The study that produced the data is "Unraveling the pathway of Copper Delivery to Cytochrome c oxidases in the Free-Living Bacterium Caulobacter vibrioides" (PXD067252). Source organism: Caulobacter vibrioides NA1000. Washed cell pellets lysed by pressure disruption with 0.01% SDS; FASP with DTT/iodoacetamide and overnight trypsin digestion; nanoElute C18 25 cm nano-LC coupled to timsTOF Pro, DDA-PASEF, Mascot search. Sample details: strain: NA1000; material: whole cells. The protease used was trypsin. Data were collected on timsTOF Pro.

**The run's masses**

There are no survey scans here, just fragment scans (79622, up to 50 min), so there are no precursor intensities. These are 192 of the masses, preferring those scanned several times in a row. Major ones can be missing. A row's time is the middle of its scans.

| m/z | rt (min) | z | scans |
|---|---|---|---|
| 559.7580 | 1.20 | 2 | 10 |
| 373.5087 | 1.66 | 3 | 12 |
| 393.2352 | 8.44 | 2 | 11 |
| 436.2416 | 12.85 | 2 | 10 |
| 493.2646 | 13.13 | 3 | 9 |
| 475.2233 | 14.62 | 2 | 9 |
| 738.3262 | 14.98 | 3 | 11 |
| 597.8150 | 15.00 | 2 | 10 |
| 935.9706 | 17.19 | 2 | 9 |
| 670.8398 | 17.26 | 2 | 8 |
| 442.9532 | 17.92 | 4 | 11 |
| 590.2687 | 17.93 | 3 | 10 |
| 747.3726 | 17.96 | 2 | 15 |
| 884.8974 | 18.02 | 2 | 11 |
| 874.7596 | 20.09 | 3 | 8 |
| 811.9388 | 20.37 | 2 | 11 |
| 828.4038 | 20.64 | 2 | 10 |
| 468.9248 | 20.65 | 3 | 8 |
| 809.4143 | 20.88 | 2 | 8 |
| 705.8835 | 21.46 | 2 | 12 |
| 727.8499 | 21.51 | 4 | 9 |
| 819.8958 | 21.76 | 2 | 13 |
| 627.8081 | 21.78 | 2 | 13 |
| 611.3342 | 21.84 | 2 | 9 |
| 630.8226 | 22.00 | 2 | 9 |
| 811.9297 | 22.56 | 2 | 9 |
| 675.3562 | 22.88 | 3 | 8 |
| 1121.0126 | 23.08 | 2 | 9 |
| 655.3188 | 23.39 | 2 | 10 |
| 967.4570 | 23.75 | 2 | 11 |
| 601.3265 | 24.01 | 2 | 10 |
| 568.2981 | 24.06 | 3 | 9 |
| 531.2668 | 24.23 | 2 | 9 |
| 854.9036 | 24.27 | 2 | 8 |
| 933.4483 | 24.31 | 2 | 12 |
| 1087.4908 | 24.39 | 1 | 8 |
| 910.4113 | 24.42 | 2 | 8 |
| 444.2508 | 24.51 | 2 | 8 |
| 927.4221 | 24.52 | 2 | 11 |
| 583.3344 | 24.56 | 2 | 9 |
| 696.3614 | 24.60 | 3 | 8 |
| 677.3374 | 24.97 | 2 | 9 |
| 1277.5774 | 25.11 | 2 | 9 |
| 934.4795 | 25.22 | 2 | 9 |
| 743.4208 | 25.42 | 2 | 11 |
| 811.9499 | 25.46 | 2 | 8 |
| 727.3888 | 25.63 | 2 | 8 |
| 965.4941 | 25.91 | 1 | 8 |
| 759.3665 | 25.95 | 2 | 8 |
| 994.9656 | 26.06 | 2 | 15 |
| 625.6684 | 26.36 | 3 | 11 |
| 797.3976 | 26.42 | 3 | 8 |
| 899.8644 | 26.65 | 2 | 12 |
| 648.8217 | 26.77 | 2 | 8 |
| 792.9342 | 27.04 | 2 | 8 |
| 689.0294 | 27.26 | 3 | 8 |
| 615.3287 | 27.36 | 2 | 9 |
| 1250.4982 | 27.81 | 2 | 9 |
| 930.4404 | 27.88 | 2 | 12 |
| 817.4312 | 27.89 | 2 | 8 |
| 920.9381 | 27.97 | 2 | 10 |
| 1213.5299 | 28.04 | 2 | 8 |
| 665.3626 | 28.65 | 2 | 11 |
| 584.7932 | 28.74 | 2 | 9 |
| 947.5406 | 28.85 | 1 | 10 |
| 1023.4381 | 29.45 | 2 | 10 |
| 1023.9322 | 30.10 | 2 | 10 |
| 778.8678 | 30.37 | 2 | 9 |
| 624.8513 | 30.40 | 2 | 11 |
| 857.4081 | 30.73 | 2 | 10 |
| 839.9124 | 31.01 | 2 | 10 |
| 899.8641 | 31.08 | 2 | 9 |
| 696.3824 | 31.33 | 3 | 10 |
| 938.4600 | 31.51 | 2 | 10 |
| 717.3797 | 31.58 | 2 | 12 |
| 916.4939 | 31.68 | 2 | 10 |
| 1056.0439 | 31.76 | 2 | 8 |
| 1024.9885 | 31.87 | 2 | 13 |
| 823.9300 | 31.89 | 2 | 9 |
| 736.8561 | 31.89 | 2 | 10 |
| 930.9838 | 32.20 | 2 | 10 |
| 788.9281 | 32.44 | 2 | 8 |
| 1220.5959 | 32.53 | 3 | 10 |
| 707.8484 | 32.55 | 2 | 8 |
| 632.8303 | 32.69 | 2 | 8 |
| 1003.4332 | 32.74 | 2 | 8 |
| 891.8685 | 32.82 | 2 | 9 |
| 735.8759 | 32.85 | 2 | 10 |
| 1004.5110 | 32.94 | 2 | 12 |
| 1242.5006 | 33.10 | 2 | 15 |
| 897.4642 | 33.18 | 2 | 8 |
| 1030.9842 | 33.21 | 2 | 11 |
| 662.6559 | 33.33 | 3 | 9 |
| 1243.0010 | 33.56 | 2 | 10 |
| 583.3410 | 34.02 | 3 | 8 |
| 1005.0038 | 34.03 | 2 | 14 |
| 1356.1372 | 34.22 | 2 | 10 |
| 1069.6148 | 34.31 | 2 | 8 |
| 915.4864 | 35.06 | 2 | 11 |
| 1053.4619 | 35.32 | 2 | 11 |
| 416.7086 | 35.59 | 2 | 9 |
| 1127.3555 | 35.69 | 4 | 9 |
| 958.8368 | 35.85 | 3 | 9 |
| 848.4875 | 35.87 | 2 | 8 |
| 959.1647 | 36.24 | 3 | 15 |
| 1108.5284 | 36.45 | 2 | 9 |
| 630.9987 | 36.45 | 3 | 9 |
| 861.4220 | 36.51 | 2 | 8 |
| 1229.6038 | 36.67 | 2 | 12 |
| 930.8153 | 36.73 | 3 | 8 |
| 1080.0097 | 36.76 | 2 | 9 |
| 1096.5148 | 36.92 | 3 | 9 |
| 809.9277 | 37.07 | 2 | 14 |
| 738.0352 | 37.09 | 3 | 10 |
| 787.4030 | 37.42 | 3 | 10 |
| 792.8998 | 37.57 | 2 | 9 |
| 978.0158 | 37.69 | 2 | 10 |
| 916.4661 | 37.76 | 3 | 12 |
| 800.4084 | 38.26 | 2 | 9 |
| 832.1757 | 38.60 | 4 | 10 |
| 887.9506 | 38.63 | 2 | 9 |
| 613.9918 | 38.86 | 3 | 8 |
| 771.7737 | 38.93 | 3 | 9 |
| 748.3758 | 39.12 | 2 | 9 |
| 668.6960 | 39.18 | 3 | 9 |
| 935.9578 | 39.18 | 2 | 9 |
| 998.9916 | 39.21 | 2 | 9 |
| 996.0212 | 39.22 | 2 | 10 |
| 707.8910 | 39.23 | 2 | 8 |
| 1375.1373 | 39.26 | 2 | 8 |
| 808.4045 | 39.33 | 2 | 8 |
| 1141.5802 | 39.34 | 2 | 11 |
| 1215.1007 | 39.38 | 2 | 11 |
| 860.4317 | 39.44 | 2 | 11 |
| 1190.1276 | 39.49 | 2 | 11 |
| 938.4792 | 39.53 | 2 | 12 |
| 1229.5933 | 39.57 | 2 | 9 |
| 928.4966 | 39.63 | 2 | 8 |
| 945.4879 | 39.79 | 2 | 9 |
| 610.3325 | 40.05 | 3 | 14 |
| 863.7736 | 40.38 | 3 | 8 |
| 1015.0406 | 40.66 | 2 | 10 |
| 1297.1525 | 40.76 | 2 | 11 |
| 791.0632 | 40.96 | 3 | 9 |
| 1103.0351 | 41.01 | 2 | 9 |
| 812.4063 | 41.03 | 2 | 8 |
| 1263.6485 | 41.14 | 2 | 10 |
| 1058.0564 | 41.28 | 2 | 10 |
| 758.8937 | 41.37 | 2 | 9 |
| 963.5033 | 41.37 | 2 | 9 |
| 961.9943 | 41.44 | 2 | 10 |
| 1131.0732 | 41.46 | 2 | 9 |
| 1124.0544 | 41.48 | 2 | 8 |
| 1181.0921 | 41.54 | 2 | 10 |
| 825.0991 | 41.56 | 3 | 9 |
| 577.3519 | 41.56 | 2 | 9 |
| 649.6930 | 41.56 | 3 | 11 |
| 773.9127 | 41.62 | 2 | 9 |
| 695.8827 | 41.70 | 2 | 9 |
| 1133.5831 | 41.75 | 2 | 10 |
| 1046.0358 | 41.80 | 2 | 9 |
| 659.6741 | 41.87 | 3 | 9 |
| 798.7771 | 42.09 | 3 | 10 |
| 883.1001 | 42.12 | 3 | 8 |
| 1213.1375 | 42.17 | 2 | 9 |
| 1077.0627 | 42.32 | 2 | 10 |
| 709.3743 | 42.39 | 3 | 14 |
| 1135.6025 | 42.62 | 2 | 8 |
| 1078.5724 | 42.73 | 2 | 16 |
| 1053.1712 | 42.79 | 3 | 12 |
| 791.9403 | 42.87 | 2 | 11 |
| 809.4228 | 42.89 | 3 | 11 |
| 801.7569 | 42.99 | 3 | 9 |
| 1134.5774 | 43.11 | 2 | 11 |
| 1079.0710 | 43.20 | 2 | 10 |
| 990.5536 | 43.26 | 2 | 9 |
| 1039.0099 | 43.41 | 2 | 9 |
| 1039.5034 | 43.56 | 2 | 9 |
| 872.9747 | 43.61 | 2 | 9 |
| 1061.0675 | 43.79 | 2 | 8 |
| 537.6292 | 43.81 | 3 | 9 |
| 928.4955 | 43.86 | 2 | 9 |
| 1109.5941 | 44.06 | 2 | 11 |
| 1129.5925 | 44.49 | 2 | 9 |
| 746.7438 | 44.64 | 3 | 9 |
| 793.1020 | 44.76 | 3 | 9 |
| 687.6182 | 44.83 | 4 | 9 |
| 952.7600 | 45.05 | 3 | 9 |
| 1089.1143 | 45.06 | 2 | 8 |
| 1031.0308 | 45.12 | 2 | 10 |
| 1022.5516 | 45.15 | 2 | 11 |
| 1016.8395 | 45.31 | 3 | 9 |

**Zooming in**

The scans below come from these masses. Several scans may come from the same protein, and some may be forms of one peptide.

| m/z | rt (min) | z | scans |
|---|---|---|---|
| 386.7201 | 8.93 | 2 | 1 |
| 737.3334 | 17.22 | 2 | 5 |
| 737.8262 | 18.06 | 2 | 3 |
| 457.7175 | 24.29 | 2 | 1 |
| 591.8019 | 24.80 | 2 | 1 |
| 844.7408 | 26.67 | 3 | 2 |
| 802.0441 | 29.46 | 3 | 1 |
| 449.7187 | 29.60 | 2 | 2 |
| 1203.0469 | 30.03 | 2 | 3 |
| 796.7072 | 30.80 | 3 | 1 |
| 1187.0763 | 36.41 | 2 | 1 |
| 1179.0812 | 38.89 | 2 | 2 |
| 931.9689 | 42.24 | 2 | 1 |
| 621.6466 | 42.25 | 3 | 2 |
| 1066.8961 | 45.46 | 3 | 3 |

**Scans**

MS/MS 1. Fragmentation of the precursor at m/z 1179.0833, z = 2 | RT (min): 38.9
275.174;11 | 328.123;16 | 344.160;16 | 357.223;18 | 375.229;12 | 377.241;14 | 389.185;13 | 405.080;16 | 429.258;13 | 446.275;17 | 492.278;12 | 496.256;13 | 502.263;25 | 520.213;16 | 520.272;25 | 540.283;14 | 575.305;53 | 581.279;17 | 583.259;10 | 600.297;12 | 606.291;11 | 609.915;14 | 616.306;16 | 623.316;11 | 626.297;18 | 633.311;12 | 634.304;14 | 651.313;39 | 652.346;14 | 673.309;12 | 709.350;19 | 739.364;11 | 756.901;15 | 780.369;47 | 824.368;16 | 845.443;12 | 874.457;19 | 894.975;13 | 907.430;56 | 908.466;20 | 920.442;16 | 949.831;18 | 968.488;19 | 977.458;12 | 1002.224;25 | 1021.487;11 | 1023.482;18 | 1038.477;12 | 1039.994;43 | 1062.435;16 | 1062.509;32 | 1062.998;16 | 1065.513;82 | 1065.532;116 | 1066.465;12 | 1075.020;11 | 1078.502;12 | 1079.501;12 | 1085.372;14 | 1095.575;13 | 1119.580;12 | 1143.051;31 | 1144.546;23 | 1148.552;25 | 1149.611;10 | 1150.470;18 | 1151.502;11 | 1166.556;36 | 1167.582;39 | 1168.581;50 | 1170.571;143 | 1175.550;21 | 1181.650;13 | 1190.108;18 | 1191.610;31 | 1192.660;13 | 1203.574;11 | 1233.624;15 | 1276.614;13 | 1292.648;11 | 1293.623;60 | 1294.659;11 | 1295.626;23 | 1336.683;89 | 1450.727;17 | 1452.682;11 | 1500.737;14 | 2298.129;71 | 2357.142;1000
Top hit: AYATLMQQNGLTPETYEASLR
How sure: firm
Fragment ions: 375.229 (y3), 446.275 (y4), 575.305 (y5), 1065.513 (y9), 1166.556 (y10), 1336.683 (y12), 1450.727 (y13), 520.272 (b5), 651.313 (b6), 907.430 (b8), 1021.487 (b9), 1078.502 (b10), 1292.648 (b12), 357.223 (y3-H2O), 1148.552 (y10-H2O), 389.185 (b4-H2O), 502.263 (b5-H2O), 633.311 (b6-H2O), 1500.737 (b14-H2O), 492.278 (a5), 623.316 (a6), 1170.571 (parent-NH3²⁺), 2357.142 (parent), 1079.501 (b10 isotope)

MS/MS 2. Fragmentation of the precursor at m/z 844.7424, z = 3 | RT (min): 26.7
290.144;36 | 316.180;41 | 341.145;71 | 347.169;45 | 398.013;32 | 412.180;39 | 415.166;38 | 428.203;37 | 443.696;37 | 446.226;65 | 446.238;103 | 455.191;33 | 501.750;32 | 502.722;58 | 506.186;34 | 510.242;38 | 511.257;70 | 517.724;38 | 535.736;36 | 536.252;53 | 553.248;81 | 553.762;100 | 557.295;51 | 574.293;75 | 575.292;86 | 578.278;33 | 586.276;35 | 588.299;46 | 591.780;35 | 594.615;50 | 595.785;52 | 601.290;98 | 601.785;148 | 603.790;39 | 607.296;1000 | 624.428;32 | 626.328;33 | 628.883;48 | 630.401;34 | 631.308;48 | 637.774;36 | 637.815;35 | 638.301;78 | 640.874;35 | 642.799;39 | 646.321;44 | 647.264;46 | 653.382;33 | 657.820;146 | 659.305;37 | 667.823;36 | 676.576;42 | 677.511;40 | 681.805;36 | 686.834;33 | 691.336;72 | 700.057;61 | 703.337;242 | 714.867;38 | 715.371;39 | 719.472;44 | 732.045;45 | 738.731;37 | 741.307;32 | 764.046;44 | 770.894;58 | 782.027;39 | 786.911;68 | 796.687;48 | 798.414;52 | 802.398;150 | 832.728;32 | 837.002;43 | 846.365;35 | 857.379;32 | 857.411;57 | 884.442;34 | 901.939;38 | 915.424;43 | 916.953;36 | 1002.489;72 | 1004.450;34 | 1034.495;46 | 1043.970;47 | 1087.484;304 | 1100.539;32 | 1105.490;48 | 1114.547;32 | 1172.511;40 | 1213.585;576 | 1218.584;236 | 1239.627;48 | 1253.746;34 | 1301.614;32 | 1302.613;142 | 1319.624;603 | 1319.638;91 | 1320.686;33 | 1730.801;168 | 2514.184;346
Top hit: KAM(ox)EQQNGTTLTPDQAVEQGVDR
How sure: firm
Fragment ions: 290.144 (y2), 446.238 (y4), 574.293 (y5), 703.337 (y6), 802.398 (y7), 1213.585 (y11), 607.296 (y11²⁺), 657.820 (y12²⁺), 347.169 (b3), 846.365 (b7), 1004.450 (b9), 502.722 (b9²⁺), 1105.490 (b10), 553.248 (b10²⁺), 1218.584 (b11), 1319.624 (b12), 1730.801 (b16), 915.424 (b17²⁺), 1043.970 (b19²⁺), 586.276 (b5-H2O), 443.696 (b8-NH3²⁺), 1087.484 (b10-H2O), 601.290 (b11-NH3²⁺), 1301.614 (b12-H2O), 1302.613 (b12-NH3), 857.379 (b16-NH3²⁺), 341.145 (int. PDQ), 412.180 (int. PDQA)

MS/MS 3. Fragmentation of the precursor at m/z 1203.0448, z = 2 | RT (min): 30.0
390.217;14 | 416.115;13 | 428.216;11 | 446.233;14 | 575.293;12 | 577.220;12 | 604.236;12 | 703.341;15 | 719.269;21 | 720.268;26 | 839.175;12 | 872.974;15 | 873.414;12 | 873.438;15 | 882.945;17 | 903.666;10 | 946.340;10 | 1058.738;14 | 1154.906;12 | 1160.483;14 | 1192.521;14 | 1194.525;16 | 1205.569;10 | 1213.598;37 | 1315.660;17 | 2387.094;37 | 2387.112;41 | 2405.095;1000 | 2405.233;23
Compared with scan 2, this peptide measures about 127.13 Da lighter. The peaks in common include scan 2's y4, y6 and y11.
Top hit: AM(ox)EQQN(deam)GTTLTPDQAVEQGVDR
How sure: good
Fragment ions: 446.233 (y4), 703.341 (y6), 873.438 (y8), 1213.598 (y11), 604.236 (b5), 719.269 (b6), 1192.521 (b11), 1194.525 (parent-NH3²⁺), 2405.095 (parent)

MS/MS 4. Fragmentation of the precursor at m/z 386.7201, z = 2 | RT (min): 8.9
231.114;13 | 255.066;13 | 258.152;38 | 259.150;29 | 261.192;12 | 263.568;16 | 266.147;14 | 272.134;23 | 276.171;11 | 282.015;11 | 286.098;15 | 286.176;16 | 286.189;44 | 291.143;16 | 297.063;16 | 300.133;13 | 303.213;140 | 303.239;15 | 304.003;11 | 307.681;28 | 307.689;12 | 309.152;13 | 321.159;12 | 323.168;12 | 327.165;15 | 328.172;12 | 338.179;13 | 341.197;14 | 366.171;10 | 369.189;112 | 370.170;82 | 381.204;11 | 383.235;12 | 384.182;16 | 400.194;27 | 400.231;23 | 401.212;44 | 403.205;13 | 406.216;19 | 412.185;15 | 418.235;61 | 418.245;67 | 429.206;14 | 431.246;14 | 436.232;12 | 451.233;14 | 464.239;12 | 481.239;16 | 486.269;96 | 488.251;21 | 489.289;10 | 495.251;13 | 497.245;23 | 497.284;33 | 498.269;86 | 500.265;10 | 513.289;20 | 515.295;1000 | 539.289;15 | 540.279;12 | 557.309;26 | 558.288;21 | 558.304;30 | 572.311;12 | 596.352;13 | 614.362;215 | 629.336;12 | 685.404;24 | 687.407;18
Top hit: SAVPDRK
How sure: firm
Fragment ions: 303.213 (y2), 418.245 (y3), 515.295 (y4), 258.152 (y4²⁺), 614.362 (y5), 307.681 (y5²⁺), 685.404 (y6), 286.189 (y2-NH3), 400.231 (y3-H2O), 401.212 (y3-NH3), 497.284 (y4-H2O), 498.269 (y4-NH3), 596.352 (y5-H2O), 272.134 (int. DR), 369.189 (int. PDR)

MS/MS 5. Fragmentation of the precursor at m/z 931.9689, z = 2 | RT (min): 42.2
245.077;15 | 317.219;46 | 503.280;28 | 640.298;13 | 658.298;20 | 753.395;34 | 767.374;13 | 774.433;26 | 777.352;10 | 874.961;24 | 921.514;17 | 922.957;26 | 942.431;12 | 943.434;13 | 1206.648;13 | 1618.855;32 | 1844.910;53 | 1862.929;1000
Top hit: DEIAQTHFFSAIADGLK
How sure: good
Fragment ions: 317.219 (y3), 503.280 (y5), 774.433 (y8), 921.514 (y9), 753.395 (y14²⁺), 1618.855 (y15), 245.077 (b2), 658.298 (b6), 942.431 (b8), 640.298 (b6-H2O), 777.352 (b7-H2O), 922.957 (parent-H2O²⁺), 1862.929 (parent), 943.434 (b8 isotope)

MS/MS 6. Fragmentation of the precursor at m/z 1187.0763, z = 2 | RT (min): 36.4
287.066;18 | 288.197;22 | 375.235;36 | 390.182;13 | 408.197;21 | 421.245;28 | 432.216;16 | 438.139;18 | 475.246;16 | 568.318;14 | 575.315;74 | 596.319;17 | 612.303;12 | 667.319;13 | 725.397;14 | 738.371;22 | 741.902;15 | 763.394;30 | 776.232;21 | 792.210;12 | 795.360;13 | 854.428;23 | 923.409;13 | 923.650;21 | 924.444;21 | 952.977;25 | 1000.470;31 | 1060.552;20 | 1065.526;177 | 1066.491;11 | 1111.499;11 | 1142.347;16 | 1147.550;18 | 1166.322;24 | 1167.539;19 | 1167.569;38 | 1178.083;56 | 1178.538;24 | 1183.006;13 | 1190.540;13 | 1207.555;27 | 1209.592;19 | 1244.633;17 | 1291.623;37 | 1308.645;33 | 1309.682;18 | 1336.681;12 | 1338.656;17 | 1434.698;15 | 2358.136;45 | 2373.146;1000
Against scan 1, the neutral mass is about 15.99 Da heavier. Shared peaks include scan 1's y3, y5, y9 and y12. Shifted by that mass: that scan's b12 to 1308.645.
Top hit: AYATLM(ox)QQNGLTPETYEASLR
How sure: good
Fragment ions: 375.235 (y3), 575.315 (y5), 738.371 (y6), 1065.526 (y9), 1336.681 (y12), 667.319 (b6), 795.360 (b7), 1207.555 (b11), 1308.645 (b12), 1190.540 (b11-NH3), 1244.633 (b12-CH4SO), 1291.623 (b12-NH3), 1178.083 (parent-H2O²⁺), 1178.538 (parent-NH3²⁺), 2373.146 (parent)

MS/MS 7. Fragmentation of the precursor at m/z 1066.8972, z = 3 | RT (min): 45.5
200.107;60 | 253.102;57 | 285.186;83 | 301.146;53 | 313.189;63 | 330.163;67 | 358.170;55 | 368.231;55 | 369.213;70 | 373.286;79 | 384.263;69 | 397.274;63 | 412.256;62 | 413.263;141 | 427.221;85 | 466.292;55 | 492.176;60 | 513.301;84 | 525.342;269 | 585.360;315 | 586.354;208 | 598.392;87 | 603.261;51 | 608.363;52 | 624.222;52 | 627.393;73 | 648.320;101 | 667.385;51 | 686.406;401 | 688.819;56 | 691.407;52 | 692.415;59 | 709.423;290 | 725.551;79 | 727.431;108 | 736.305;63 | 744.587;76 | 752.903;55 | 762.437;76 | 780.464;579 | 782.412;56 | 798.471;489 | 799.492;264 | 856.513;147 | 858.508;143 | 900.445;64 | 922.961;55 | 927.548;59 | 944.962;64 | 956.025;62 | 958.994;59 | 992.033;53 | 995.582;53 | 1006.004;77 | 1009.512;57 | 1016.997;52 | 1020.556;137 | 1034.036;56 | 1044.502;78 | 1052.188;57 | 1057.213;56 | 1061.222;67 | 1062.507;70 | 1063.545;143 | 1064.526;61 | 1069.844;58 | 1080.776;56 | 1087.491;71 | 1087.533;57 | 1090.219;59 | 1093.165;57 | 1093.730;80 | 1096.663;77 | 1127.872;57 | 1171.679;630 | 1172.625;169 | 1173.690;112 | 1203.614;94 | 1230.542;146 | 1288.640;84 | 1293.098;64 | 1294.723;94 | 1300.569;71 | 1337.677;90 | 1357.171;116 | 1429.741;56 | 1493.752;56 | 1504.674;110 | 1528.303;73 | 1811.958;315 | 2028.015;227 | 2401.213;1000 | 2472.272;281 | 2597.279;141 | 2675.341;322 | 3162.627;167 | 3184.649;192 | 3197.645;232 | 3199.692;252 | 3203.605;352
Top hit: AGALVITTAPVTAQGTDQM(ox)GQPFAGLTPDIIK
How sure: good
Fragment ions: 373.286 (y3), 585.360 (y5), 686.406 (y6), 799.492 (y7), 856.513 (y8), 927.548 (y9), 1171.679 (y11), 1016.997 (y19²⁺), 2401.213 (y23), 2472.272 (y24), 1337.677 (y26²⁺), 313.189 (b4), 412.256 (b5), 525.342 (b6), 727.431 (b8), 798.471 (b9), 1294.723 (b14), 2028.015 (b21), 709.423 (b8-H2O), 780.464 (b9-H2O), 2597.279 (b27-NH3), 384.263 (a5), 1061.222 (parent-NH3³⁺), 358.170 (int. TAQG), 369.213 (int. TAPV), 427.221 (int. LTPD), 492.176 (int. TDQM(ox))

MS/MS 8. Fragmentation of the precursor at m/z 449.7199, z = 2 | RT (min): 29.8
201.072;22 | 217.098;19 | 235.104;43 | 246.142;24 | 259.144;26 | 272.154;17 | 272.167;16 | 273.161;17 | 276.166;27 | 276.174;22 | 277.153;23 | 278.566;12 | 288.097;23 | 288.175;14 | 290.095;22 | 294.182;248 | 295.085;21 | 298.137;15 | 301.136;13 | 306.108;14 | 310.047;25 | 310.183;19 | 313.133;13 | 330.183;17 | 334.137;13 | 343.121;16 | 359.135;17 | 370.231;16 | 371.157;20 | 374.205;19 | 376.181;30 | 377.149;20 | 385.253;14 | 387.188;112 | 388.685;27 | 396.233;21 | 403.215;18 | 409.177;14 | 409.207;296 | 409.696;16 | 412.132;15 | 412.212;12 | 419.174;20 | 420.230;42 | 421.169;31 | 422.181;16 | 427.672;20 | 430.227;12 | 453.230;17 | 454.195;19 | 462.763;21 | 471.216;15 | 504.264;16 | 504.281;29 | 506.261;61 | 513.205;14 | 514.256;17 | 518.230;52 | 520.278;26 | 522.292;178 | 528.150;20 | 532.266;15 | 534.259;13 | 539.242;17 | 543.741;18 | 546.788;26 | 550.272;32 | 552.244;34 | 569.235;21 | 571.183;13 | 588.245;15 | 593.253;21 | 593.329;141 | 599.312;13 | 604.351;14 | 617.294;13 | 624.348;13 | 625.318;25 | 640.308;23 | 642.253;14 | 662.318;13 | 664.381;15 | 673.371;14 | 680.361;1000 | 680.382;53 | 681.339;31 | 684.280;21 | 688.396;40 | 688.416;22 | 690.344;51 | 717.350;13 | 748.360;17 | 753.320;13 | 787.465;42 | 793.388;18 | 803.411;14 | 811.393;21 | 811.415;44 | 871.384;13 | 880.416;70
Top hit: SMSAIDFK
How sure: firm
Fragment ions: 294.182 (y2), 409.207 (y3), 522.292 (y4), 593.329 (y5), 680.361 (y6), 811.393 (y7), 306.108 (b3), 377.149 (b4), 277.153 (y2-NH3), 504.281 (y4-H2O), 793.388 (y7-H2O), 201.072 (b2-H2O), 288.097 (b3-H2O), 359.135 (b4-H2O), 387.188 (int. SAID)

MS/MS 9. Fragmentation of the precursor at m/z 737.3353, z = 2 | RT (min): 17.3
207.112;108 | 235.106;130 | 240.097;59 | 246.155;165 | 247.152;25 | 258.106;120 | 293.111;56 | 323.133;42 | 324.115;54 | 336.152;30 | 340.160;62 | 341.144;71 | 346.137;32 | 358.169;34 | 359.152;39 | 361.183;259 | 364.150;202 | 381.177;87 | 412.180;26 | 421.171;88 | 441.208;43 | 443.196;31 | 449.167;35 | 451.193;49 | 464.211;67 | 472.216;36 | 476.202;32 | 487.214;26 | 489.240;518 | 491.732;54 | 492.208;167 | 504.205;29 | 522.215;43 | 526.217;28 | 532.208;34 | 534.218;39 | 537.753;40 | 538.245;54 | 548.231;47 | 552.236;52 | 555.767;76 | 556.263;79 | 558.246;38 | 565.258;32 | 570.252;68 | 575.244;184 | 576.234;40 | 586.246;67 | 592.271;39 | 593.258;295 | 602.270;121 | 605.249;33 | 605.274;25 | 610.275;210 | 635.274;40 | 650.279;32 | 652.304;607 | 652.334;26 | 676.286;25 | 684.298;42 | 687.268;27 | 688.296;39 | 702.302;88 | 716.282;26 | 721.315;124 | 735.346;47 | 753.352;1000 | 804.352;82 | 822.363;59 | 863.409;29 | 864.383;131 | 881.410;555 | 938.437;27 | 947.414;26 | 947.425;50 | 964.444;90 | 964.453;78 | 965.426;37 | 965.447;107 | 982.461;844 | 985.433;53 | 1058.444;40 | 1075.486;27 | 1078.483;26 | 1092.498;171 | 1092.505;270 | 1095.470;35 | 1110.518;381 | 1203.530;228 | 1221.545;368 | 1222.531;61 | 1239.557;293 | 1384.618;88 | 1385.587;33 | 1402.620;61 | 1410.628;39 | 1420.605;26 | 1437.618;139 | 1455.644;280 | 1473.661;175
Top hit: AYEQTQTYQDAR
How sure: firm
Fragment ions: 246.155 (y2), 361.183 (y3), 489.240 (y4), 652.304 (y5), 753.352 (y6), 881.410 (y7), 441.208 (y7²⁺), 982.461 (y8), 491.732 (y8²⁺), 1110.518 (y9), 555.767 (y9²⁺), 1239.557 (y10), 1402.620 (y11), 235.106 (b2), 364.150 (b3), 492.208 (b4), 593.258 (b5), 721.315 (b6), 822.363 (b7), 985.433 (b8), 472.216 (y4-NH3), 635.274 (y5-NH3), 735.346 (y6-H2O), 863.409 (y7-H2O), 864.383 (y7-NH3), 964.444 (y8-H2O), 965.426 (y8-NH3), 1092.505 (y9-H2O), 1221.545 (y10-H2O), 1222.531 (y10-NH3), 1384.618 (y11-H2O), 1385.587 (y11-NH3), 346.137 (b3-H2O), 575.244 (b5-H2O), 576.234 (b5-NH3), 804.352 (b7-H2O), 1095.470 (b9-H2O), 207.112 (a2), 336.152 (a3), 464.211 (a4), 565.258 (a5), 1473.661 (parent), 240.097 (int. EQ-H2O), 258.106 (int. EQ), 293.111 (int. YE), 340.160 (int. QTQ-H2O), 358.169 (int. QTQ), 421.171 (int. YEQ), 487.214 (int. EQTQ), 556.263 (y9²⁺ isotope), 965.447 (y8-H2O isotope)

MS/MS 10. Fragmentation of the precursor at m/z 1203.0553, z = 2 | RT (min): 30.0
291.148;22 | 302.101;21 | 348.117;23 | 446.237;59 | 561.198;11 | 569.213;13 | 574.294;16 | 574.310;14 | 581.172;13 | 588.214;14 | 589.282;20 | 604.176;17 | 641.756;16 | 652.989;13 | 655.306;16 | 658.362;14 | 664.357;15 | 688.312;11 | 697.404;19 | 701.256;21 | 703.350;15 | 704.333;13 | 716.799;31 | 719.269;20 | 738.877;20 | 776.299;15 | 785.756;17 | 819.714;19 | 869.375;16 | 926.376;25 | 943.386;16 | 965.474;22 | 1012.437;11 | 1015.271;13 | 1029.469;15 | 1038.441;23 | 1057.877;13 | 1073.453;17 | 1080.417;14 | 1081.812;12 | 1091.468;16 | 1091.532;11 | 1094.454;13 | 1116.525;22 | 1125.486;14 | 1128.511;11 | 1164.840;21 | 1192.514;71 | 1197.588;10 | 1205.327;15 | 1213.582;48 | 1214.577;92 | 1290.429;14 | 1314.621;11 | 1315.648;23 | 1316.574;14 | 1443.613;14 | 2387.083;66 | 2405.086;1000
Same precursor as scan 3 and at about the same time. The peaks in common include scan 3's b6, b11, y4, y6 and y11.
Top hit: AM(ox)EQQN(deam)GTTLTPDQAVEQGVDR
How sure: fair
Other possibilities: AM(ox)EQQ(deam)NGTTLTPDQAVEQGVDR, speculative
The site of the modification is ambiguous.
Fragment ions (best match): 446.237 (y4), 574.294 (y5), 703.350 (y6), 1116.525 (y10), 1213.582 (y11), 1314.621 (y12), 965.474 (y18²⁺), 348.117 (b3), 719.269 (b6), 776.299 (b7), 1091.468 (b10), 1192.514 (b11), 701.256 (b6-H2O), 1073.453 (b10-H2O), 1128.511 (b11-CH4SO), 2405.086 (parent)

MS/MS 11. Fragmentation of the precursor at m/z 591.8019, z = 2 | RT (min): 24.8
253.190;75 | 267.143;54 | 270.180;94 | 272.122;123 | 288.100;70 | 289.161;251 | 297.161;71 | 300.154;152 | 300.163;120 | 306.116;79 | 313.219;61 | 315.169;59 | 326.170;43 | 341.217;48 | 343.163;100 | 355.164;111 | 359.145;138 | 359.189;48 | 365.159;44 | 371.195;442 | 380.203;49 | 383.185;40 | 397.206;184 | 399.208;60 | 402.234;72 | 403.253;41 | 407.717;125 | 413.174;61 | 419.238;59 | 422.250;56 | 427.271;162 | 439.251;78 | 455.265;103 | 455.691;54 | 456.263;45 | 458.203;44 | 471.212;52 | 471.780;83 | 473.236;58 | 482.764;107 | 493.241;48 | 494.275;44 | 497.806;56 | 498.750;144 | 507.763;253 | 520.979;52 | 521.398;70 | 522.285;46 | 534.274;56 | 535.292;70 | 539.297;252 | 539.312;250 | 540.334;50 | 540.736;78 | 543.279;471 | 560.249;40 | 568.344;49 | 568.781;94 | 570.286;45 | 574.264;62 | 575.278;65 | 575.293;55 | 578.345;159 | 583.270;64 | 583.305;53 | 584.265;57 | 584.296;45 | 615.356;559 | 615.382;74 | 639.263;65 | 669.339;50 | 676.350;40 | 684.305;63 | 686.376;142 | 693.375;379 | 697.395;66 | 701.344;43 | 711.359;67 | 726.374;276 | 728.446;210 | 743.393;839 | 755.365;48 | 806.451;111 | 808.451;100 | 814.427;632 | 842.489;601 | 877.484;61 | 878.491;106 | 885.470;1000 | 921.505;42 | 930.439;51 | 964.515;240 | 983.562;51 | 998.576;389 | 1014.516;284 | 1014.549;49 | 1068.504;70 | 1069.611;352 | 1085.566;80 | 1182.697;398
Against scan 8, the neutral mass is about 284.16 Da heavier. The peaks in common include scan 8's b3. Shifted by that mass: that scan's y2 to 578.345 (y4 here), y3 to 693.375 (y5 here), y4 to 806.451 (y6 here), y5 to 877.484 (y7 here), y6 to 964.515 (y8 here).
Top hit: SMSAIDFKQR
How sure: good
Fragment ions: 578.345 (y4), 693.375 (y5), 806.451 (y6), 877.484 (y7), 439.251 (y7²⁺), 964.515 (y8), 482.764 (y8²⁺), 306.116 (b3), 676.350 (y5-NH3), 288.100 (b3-H2O), 359.145 (b4-H2O)
Probably mixed in: IAGVNIPTNKR, 2+, precursor 591.85. Ions: 341.217 (b4), 455.265 (b5), 568.344 (b6), 615.356 (y5), 728.446 (y6), 842.489 (y7), 998.576 (y9), 1069.611 (y10)

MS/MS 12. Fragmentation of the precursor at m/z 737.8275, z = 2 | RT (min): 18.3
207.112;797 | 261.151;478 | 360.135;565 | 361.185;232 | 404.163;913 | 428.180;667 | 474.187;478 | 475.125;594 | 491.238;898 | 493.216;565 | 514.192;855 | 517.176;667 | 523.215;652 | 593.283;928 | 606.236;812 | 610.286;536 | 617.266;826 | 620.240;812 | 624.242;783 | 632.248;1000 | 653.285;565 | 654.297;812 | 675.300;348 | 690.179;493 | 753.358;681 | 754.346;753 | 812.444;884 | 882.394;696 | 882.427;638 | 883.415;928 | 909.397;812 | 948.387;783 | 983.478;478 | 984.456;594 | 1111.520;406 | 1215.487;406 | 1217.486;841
Compared with scan 9, this peptide measures about 0.98 Da heavier. Shared peaks include that scan's y3. Shifted by that mass: that scan's y5 to 653.285, y6 to 754.346, y7 to 882.394, y9 to 1111.520.
Top hit: AYEQTQTYQ(deam)DAR
How sure: fair
Other possibilities: AYEQTQ(deam)TYQDAR, speculative
The site of the modification is ambiguous.
Fragment ions (best match): 361.185 (y3), 653.285 (y5), 754.346 (y6), 882.394 (y7), 1111.520 (y9), 207.112 (a2)

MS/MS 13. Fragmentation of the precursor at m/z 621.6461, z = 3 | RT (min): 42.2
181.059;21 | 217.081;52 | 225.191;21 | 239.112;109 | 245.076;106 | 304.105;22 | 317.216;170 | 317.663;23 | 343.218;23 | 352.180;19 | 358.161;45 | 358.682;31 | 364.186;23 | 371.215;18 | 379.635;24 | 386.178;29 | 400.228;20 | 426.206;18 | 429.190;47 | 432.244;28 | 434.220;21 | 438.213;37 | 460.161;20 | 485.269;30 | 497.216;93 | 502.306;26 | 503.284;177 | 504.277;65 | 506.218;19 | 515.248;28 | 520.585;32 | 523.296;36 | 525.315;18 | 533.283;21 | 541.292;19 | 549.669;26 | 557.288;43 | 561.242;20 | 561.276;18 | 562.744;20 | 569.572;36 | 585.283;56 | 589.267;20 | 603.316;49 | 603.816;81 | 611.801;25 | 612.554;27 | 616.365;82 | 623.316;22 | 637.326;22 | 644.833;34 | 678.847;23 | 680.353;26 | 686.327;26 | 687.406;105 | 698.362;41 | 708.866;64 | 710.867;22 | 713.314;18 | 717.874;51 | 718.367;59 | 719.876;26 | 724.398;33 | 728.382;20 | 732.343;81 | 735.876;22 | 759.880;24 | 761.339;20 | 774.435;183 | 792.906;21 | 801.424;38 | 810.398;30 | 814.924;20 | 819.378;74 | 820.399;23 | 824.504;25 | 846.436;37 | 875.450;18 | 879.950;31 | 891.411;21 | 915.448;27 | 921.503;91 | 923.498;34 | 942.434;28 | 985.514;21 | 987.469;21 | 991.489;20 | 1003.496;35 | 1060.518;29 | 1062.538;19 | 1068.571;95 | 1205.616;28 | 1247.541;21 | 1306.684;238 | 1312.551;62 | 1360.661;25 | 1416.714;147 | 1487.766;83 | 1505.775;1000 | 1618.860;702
Same neutral mass as scan 5, in a different charge state and at about the same time. Recurring here: scan 5's b2, b8, y3, y5, y8, y9 and y15.
Top hit: DEIAQTHFFSAIADGLK
How sure: firm
Fragment ions: 317.216 (y3), 432.244 (y4), 503.284 (y5), 616.365 (y6), 687.406 (y7), 774.435 (y8), 921.503 (y9), 1068.571 (y10), 1205.616 (y11), 603.316 (y11²⁺), 1306.684 (y12), 717.874 (y13²⁺), 1505.775 (y14), 1618.860 (y15), 245.076 (b2), 358.161 (b3), 429.190 (b4), 942.434 (b8), 1360.661 (b12), 485.269 (y5-H2O), 644.833 (y12-H2O²⁺), 1416.714 (y13-H2O), 708.866 (y13-H2O²⁺), 1487.766 (y14-H2O), 801.424 (y15-NH3²⁺), 217.081 (a2), 239.112 (int. TH), 438.213 (int. AQTH)

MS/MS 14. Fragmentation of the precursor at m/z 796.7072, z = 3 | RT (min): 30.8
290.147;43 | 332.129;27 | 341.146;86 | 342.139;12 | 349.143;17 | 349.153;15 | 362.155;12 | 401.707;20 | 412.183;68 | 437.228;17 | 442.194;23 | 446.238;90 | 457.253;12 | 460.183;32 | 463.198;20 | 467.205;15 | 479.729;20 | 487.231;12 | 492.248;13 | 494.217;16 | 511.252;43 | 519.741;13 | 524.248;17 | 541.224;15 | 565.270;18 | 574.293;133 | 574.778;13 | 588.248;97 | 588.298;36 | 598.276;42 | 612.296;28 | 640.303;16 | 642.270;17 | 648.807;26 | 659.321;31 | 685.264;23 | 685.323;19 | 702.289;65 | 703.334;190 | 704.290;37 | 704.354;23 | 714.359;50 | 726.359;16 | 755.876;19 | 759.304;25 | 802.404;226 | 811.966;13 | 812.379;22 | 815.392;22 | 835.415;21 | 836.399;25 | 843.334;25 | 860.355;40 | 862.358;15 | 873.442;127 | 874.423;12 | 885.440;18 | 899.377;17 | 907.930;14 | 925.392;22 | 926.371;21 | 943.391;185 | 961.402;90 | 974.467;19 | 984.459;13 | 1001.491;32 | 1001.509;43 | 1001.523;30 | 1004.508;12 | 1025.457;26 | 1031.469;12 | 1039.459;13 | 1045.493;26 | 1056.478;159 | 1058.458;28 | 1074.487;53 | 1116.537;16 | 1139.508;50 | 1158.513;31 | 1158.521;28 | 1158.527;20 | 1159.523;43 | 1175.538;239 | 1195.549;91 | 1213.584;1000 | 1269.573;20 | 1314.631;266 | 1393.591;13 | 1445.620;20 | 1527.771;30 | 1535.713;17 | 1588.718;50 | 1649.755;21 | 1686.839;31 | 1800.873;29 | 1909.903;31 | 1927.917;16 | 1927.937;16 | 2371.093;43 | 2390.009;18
Compared with scan 3, the neutral mass is about 16.98 Da lighter. Shared peaks include scan 3's y4, y6, y8 and y11. Moved by the same mass: scan 3's b6 to 702.289, b11 to 1175.538.
Top hit: AMEQQNGTTLTPDQAVEQGVDR
How sure: firm
Fragment ions: 290.147 (y2), 446.238 (y4), 574.293 (y5), 703.334 (y6), 802.404 (y7), 401.707 (y7²⁺), 873.442 (y8), 437.228 (y8²⁺), 1001.509 (y9), 1116.537 (y10), 1213.584 (y11), 1314.631 (y12), 714.359 (y13²⁺), 1686.839 (y16), 1800.873 (y17), 332.129 (b3), 460.183 (b4), 588.248 (b5), 702.289 (b6), 759.304 (b7), 860.355 (b8), 961.402 (b9), 1074.487 (b10), 1175.538 (b11), 685.323 (y6-H2O), 984.459 (y9-NH3), 492.248 (y9-H2O²⁺), 648.807 (y12-H2O²⁺), 755.876 (y14-H2O²⁺), 835.415 (y16-NH3²⁺), 685.264 (b6-NH3), 843.334 (b8-NH3), 943.391 (b9-H2O), 1056.478 (b10-H2O), 1158.513 (b11-NH3), 341.146 (int. PDQ), 412.183 (int. PDQA), 442.194 (int. TPDQ), 511.252 (int. PDQAV), 1159.523 (b11-NH3 isotope)

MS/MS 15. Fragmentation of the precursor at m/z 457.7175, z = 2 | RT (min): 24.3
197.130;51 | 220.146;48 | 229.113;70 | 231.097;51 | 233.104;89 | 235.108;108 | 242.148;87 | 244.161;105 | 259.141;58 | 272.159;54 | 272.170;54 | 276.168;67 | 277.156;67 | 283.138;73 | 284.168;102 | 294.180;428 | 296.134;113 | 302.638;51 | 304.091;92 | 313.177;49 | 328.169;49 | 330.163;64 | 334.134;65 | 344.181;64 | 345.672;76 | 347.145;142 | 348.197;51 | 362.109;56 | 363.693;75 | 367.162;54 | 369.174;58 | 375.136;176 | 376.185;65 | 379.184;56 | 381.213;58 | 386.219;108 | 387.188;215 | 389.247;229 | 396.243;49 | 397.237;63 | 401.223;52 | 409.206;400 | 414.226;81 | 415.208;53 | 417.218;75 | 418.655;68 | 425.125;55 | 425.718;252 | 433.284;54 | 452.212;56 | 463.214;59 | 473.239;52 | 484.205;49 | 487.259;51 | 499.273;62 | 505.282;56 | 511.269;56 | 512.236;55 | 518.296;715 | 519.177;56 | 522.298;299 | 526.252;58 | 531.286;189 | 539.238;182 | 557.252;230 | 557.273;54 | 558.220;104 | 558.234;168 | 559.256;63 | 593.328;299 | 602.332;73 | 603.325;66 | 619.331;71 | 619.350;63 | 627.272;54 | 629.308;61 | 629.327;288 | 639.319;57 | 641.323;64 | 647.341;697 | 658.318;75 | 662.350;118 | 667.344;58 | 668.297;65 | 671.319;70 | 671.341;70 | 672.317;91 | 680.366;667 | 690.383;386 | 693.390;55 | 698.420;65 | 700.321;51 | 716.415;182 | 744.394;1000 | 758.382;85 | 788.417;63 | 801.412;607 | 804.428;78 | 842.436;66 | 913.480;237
Against scan 8, the neutral mass is about 16.00 Da heavier. Recurring here: scan 8's y2, y3, y4, y5 and y6.
Top hit: SM(ox)SAIDFK
How sure: firm
Fragment ions: 294.180 (y2), 409.206 (y3), 522.298 (y4), 593.328 (y5), 680.366 (y6), 277.156 (y2-NH3), 662.350 (y6-H2O), 304.091 (b3-H2O), 375.136 (b4-H2O), 557.252 (b6-CH4SO), 425.718 (parent-CH4SO²⁺)
Probably mixed in: LGPEEITR, 2+, precursor 457.75. Ions: 276.168 (y2), 389.247 (y3), 518.296 (y4), 526.252 (b5), 801.412 (y7)

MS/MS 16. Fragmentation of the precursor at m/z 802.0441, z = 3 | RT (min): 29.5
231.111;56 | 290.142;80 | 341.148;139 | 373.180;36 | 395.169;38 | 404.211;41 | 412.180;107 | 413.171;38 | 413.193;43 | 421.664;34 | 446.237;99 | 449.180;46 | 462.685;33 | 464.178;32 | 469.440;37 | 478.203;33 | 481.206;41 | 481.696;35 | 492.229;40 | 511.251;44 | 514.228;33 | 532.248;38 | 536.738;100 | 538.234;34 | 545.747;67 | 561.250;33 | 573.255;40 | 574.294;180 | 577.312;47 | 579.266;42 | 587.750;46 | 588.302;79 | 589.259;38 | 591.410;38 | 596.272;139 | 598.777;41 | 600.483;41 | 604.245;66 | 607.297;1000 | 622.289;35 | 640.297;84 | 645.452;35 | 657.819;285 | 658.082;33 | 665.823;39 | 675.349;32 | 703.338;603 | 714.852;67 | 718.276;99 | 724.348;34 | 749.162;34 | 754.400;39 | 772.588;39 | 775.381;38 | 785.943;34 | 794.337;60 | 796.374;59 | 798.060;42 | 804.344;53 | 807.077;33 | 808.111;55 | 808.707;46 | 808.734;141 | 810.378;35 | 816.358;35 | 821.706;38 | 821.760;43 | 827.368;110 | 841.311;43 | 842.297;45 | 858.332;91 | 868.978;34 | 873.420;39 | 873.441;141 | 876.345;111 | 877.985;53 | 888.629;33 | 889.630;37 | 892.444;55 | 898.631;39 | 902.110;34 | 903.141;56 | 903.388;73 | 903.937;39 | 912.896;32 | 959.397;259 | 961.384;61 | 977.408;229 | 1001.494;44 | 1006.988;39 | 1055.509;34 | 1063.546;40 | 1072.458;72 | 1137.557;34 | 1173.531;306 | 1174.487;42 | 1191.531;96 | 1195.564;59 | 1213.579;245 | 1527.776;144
Relative to scan 3, this peptide measures about 0.96 Da lighter. Recurring here: scan 3's b5, y4, y6, y8 and y11. Moved by the same mass: scan 3's b11 to 1191.531.
Top hit: AM(ox)EQQNGTTLTPDQAVEQGVDR
How sure: firm
Fragment ions: 290.142 (y2), 446.237 (y4), 574.294 (y5), 703.338 (y6), 873.441 (y8), 1001.494 (y9), 1213.579 (y11), 607.297 (y11²⁺), 657.819 (y12²⁺), 604.245 (b5), 718.276 (b6), 876.345 (b8), 977.408 (b9), 1191.531 (b11), 1195.564 (y11-H2O), 598.777 (y11-NH3²⁺), 892.444 (y17-NH3²⁺), 412.180 (b4-CH4SO), 858.332 (b8-H2O), 959.397 (b9-H2O), 1072.458 (b10-H2O), 1173.531 (b11-H2O), 1174.487 (b11-NH3), 796.374 (parent-NH3³⁺), 341.148 (int. PDQ), 511.251 (int. PDQAV), 640.297 (int. PDQAVE)

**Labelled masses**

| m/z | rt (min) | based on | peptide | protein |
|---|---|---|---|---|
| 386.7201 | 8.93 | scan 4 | SAVPDRK | Parvulin-like PPIase (A0A0H3C975) |
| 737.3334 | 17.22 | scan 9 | AYEQTQTYQDAR | Parvulin-like PPIase (A0A0H3C975) |
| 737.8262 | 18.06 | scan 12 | AYEQTQTYQ(deam)DAR (site uncertain) | Parvulin-like PPIase (A0A0H3C975) |
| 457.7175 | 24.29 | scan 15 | SM(ox)SAIDFK | Parvulin-like PPIase (A0A0H3C975) |
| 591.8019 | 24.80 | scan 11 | SMSAIDFKQR | Parvulin-like PPIase (A0A0H3C975) |
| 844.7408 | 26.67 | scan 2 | KAM(ox)EQQNGTTLTPDQAVEQGVDR | Parvulin-like PPIase (A0A0H3C975) |
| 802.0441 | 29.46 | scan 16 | AM(ox)EQQNGTTLTPDQAVEQGVDR | Parvulin-like PPIase (A0A0H3C975) |
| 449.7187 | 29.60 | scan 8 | SMSAIDFK | Parvulin-like PPIase (A0A0H3C975) |
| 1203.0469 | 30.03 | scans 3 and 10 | AM(ox)EQQN(deam)GTTLTPDQAVEQGVDR | Parvulin-like PPIase (A0A0H3C975) |
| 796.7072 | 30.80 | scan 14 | AMEQQNGTTLTPDQAVEQGVDR | Parvulin-like PPIase (A0A0H3C975) |
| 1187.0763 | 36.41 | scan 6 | AYATLM(ox)QQNGLTPETYEASLR | Parvulin-like PPIase (A0A0H3C975) |
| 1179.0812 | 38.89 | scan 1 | AYATLMQQNGLTPETYEASLR | Parvulin-like PPIase (A0A0H3C975) |
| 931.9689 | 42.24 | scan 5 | DEIAQTHFFSAIADGLK | Parvulin-like PPIase (A0A0H3C975) |
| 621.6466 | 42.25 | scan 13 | DEIAQTHFFSAIADGLK | Parvulin-like PPIase (A0A0H3C975) |
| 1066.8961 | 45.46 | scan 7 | AGALVITTAPVTAQGTDQM(ox)GQPFAGLTPDIIK | Parvulin-like PPIase (A0A0H3C975) |

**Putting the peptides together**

- Scans 1, 2, 3, 4, 5, 6, 7, 8, 9, 10, 11, 12, 13, 14, 15 and 16: 9 peptides of Parvulin-like PPIase (CCNA_01971, A0A0H3C975). These scans cover residues 49-58, 64-86, 143-180, 323-329, 388-399 and 412-443 of its 654 residues.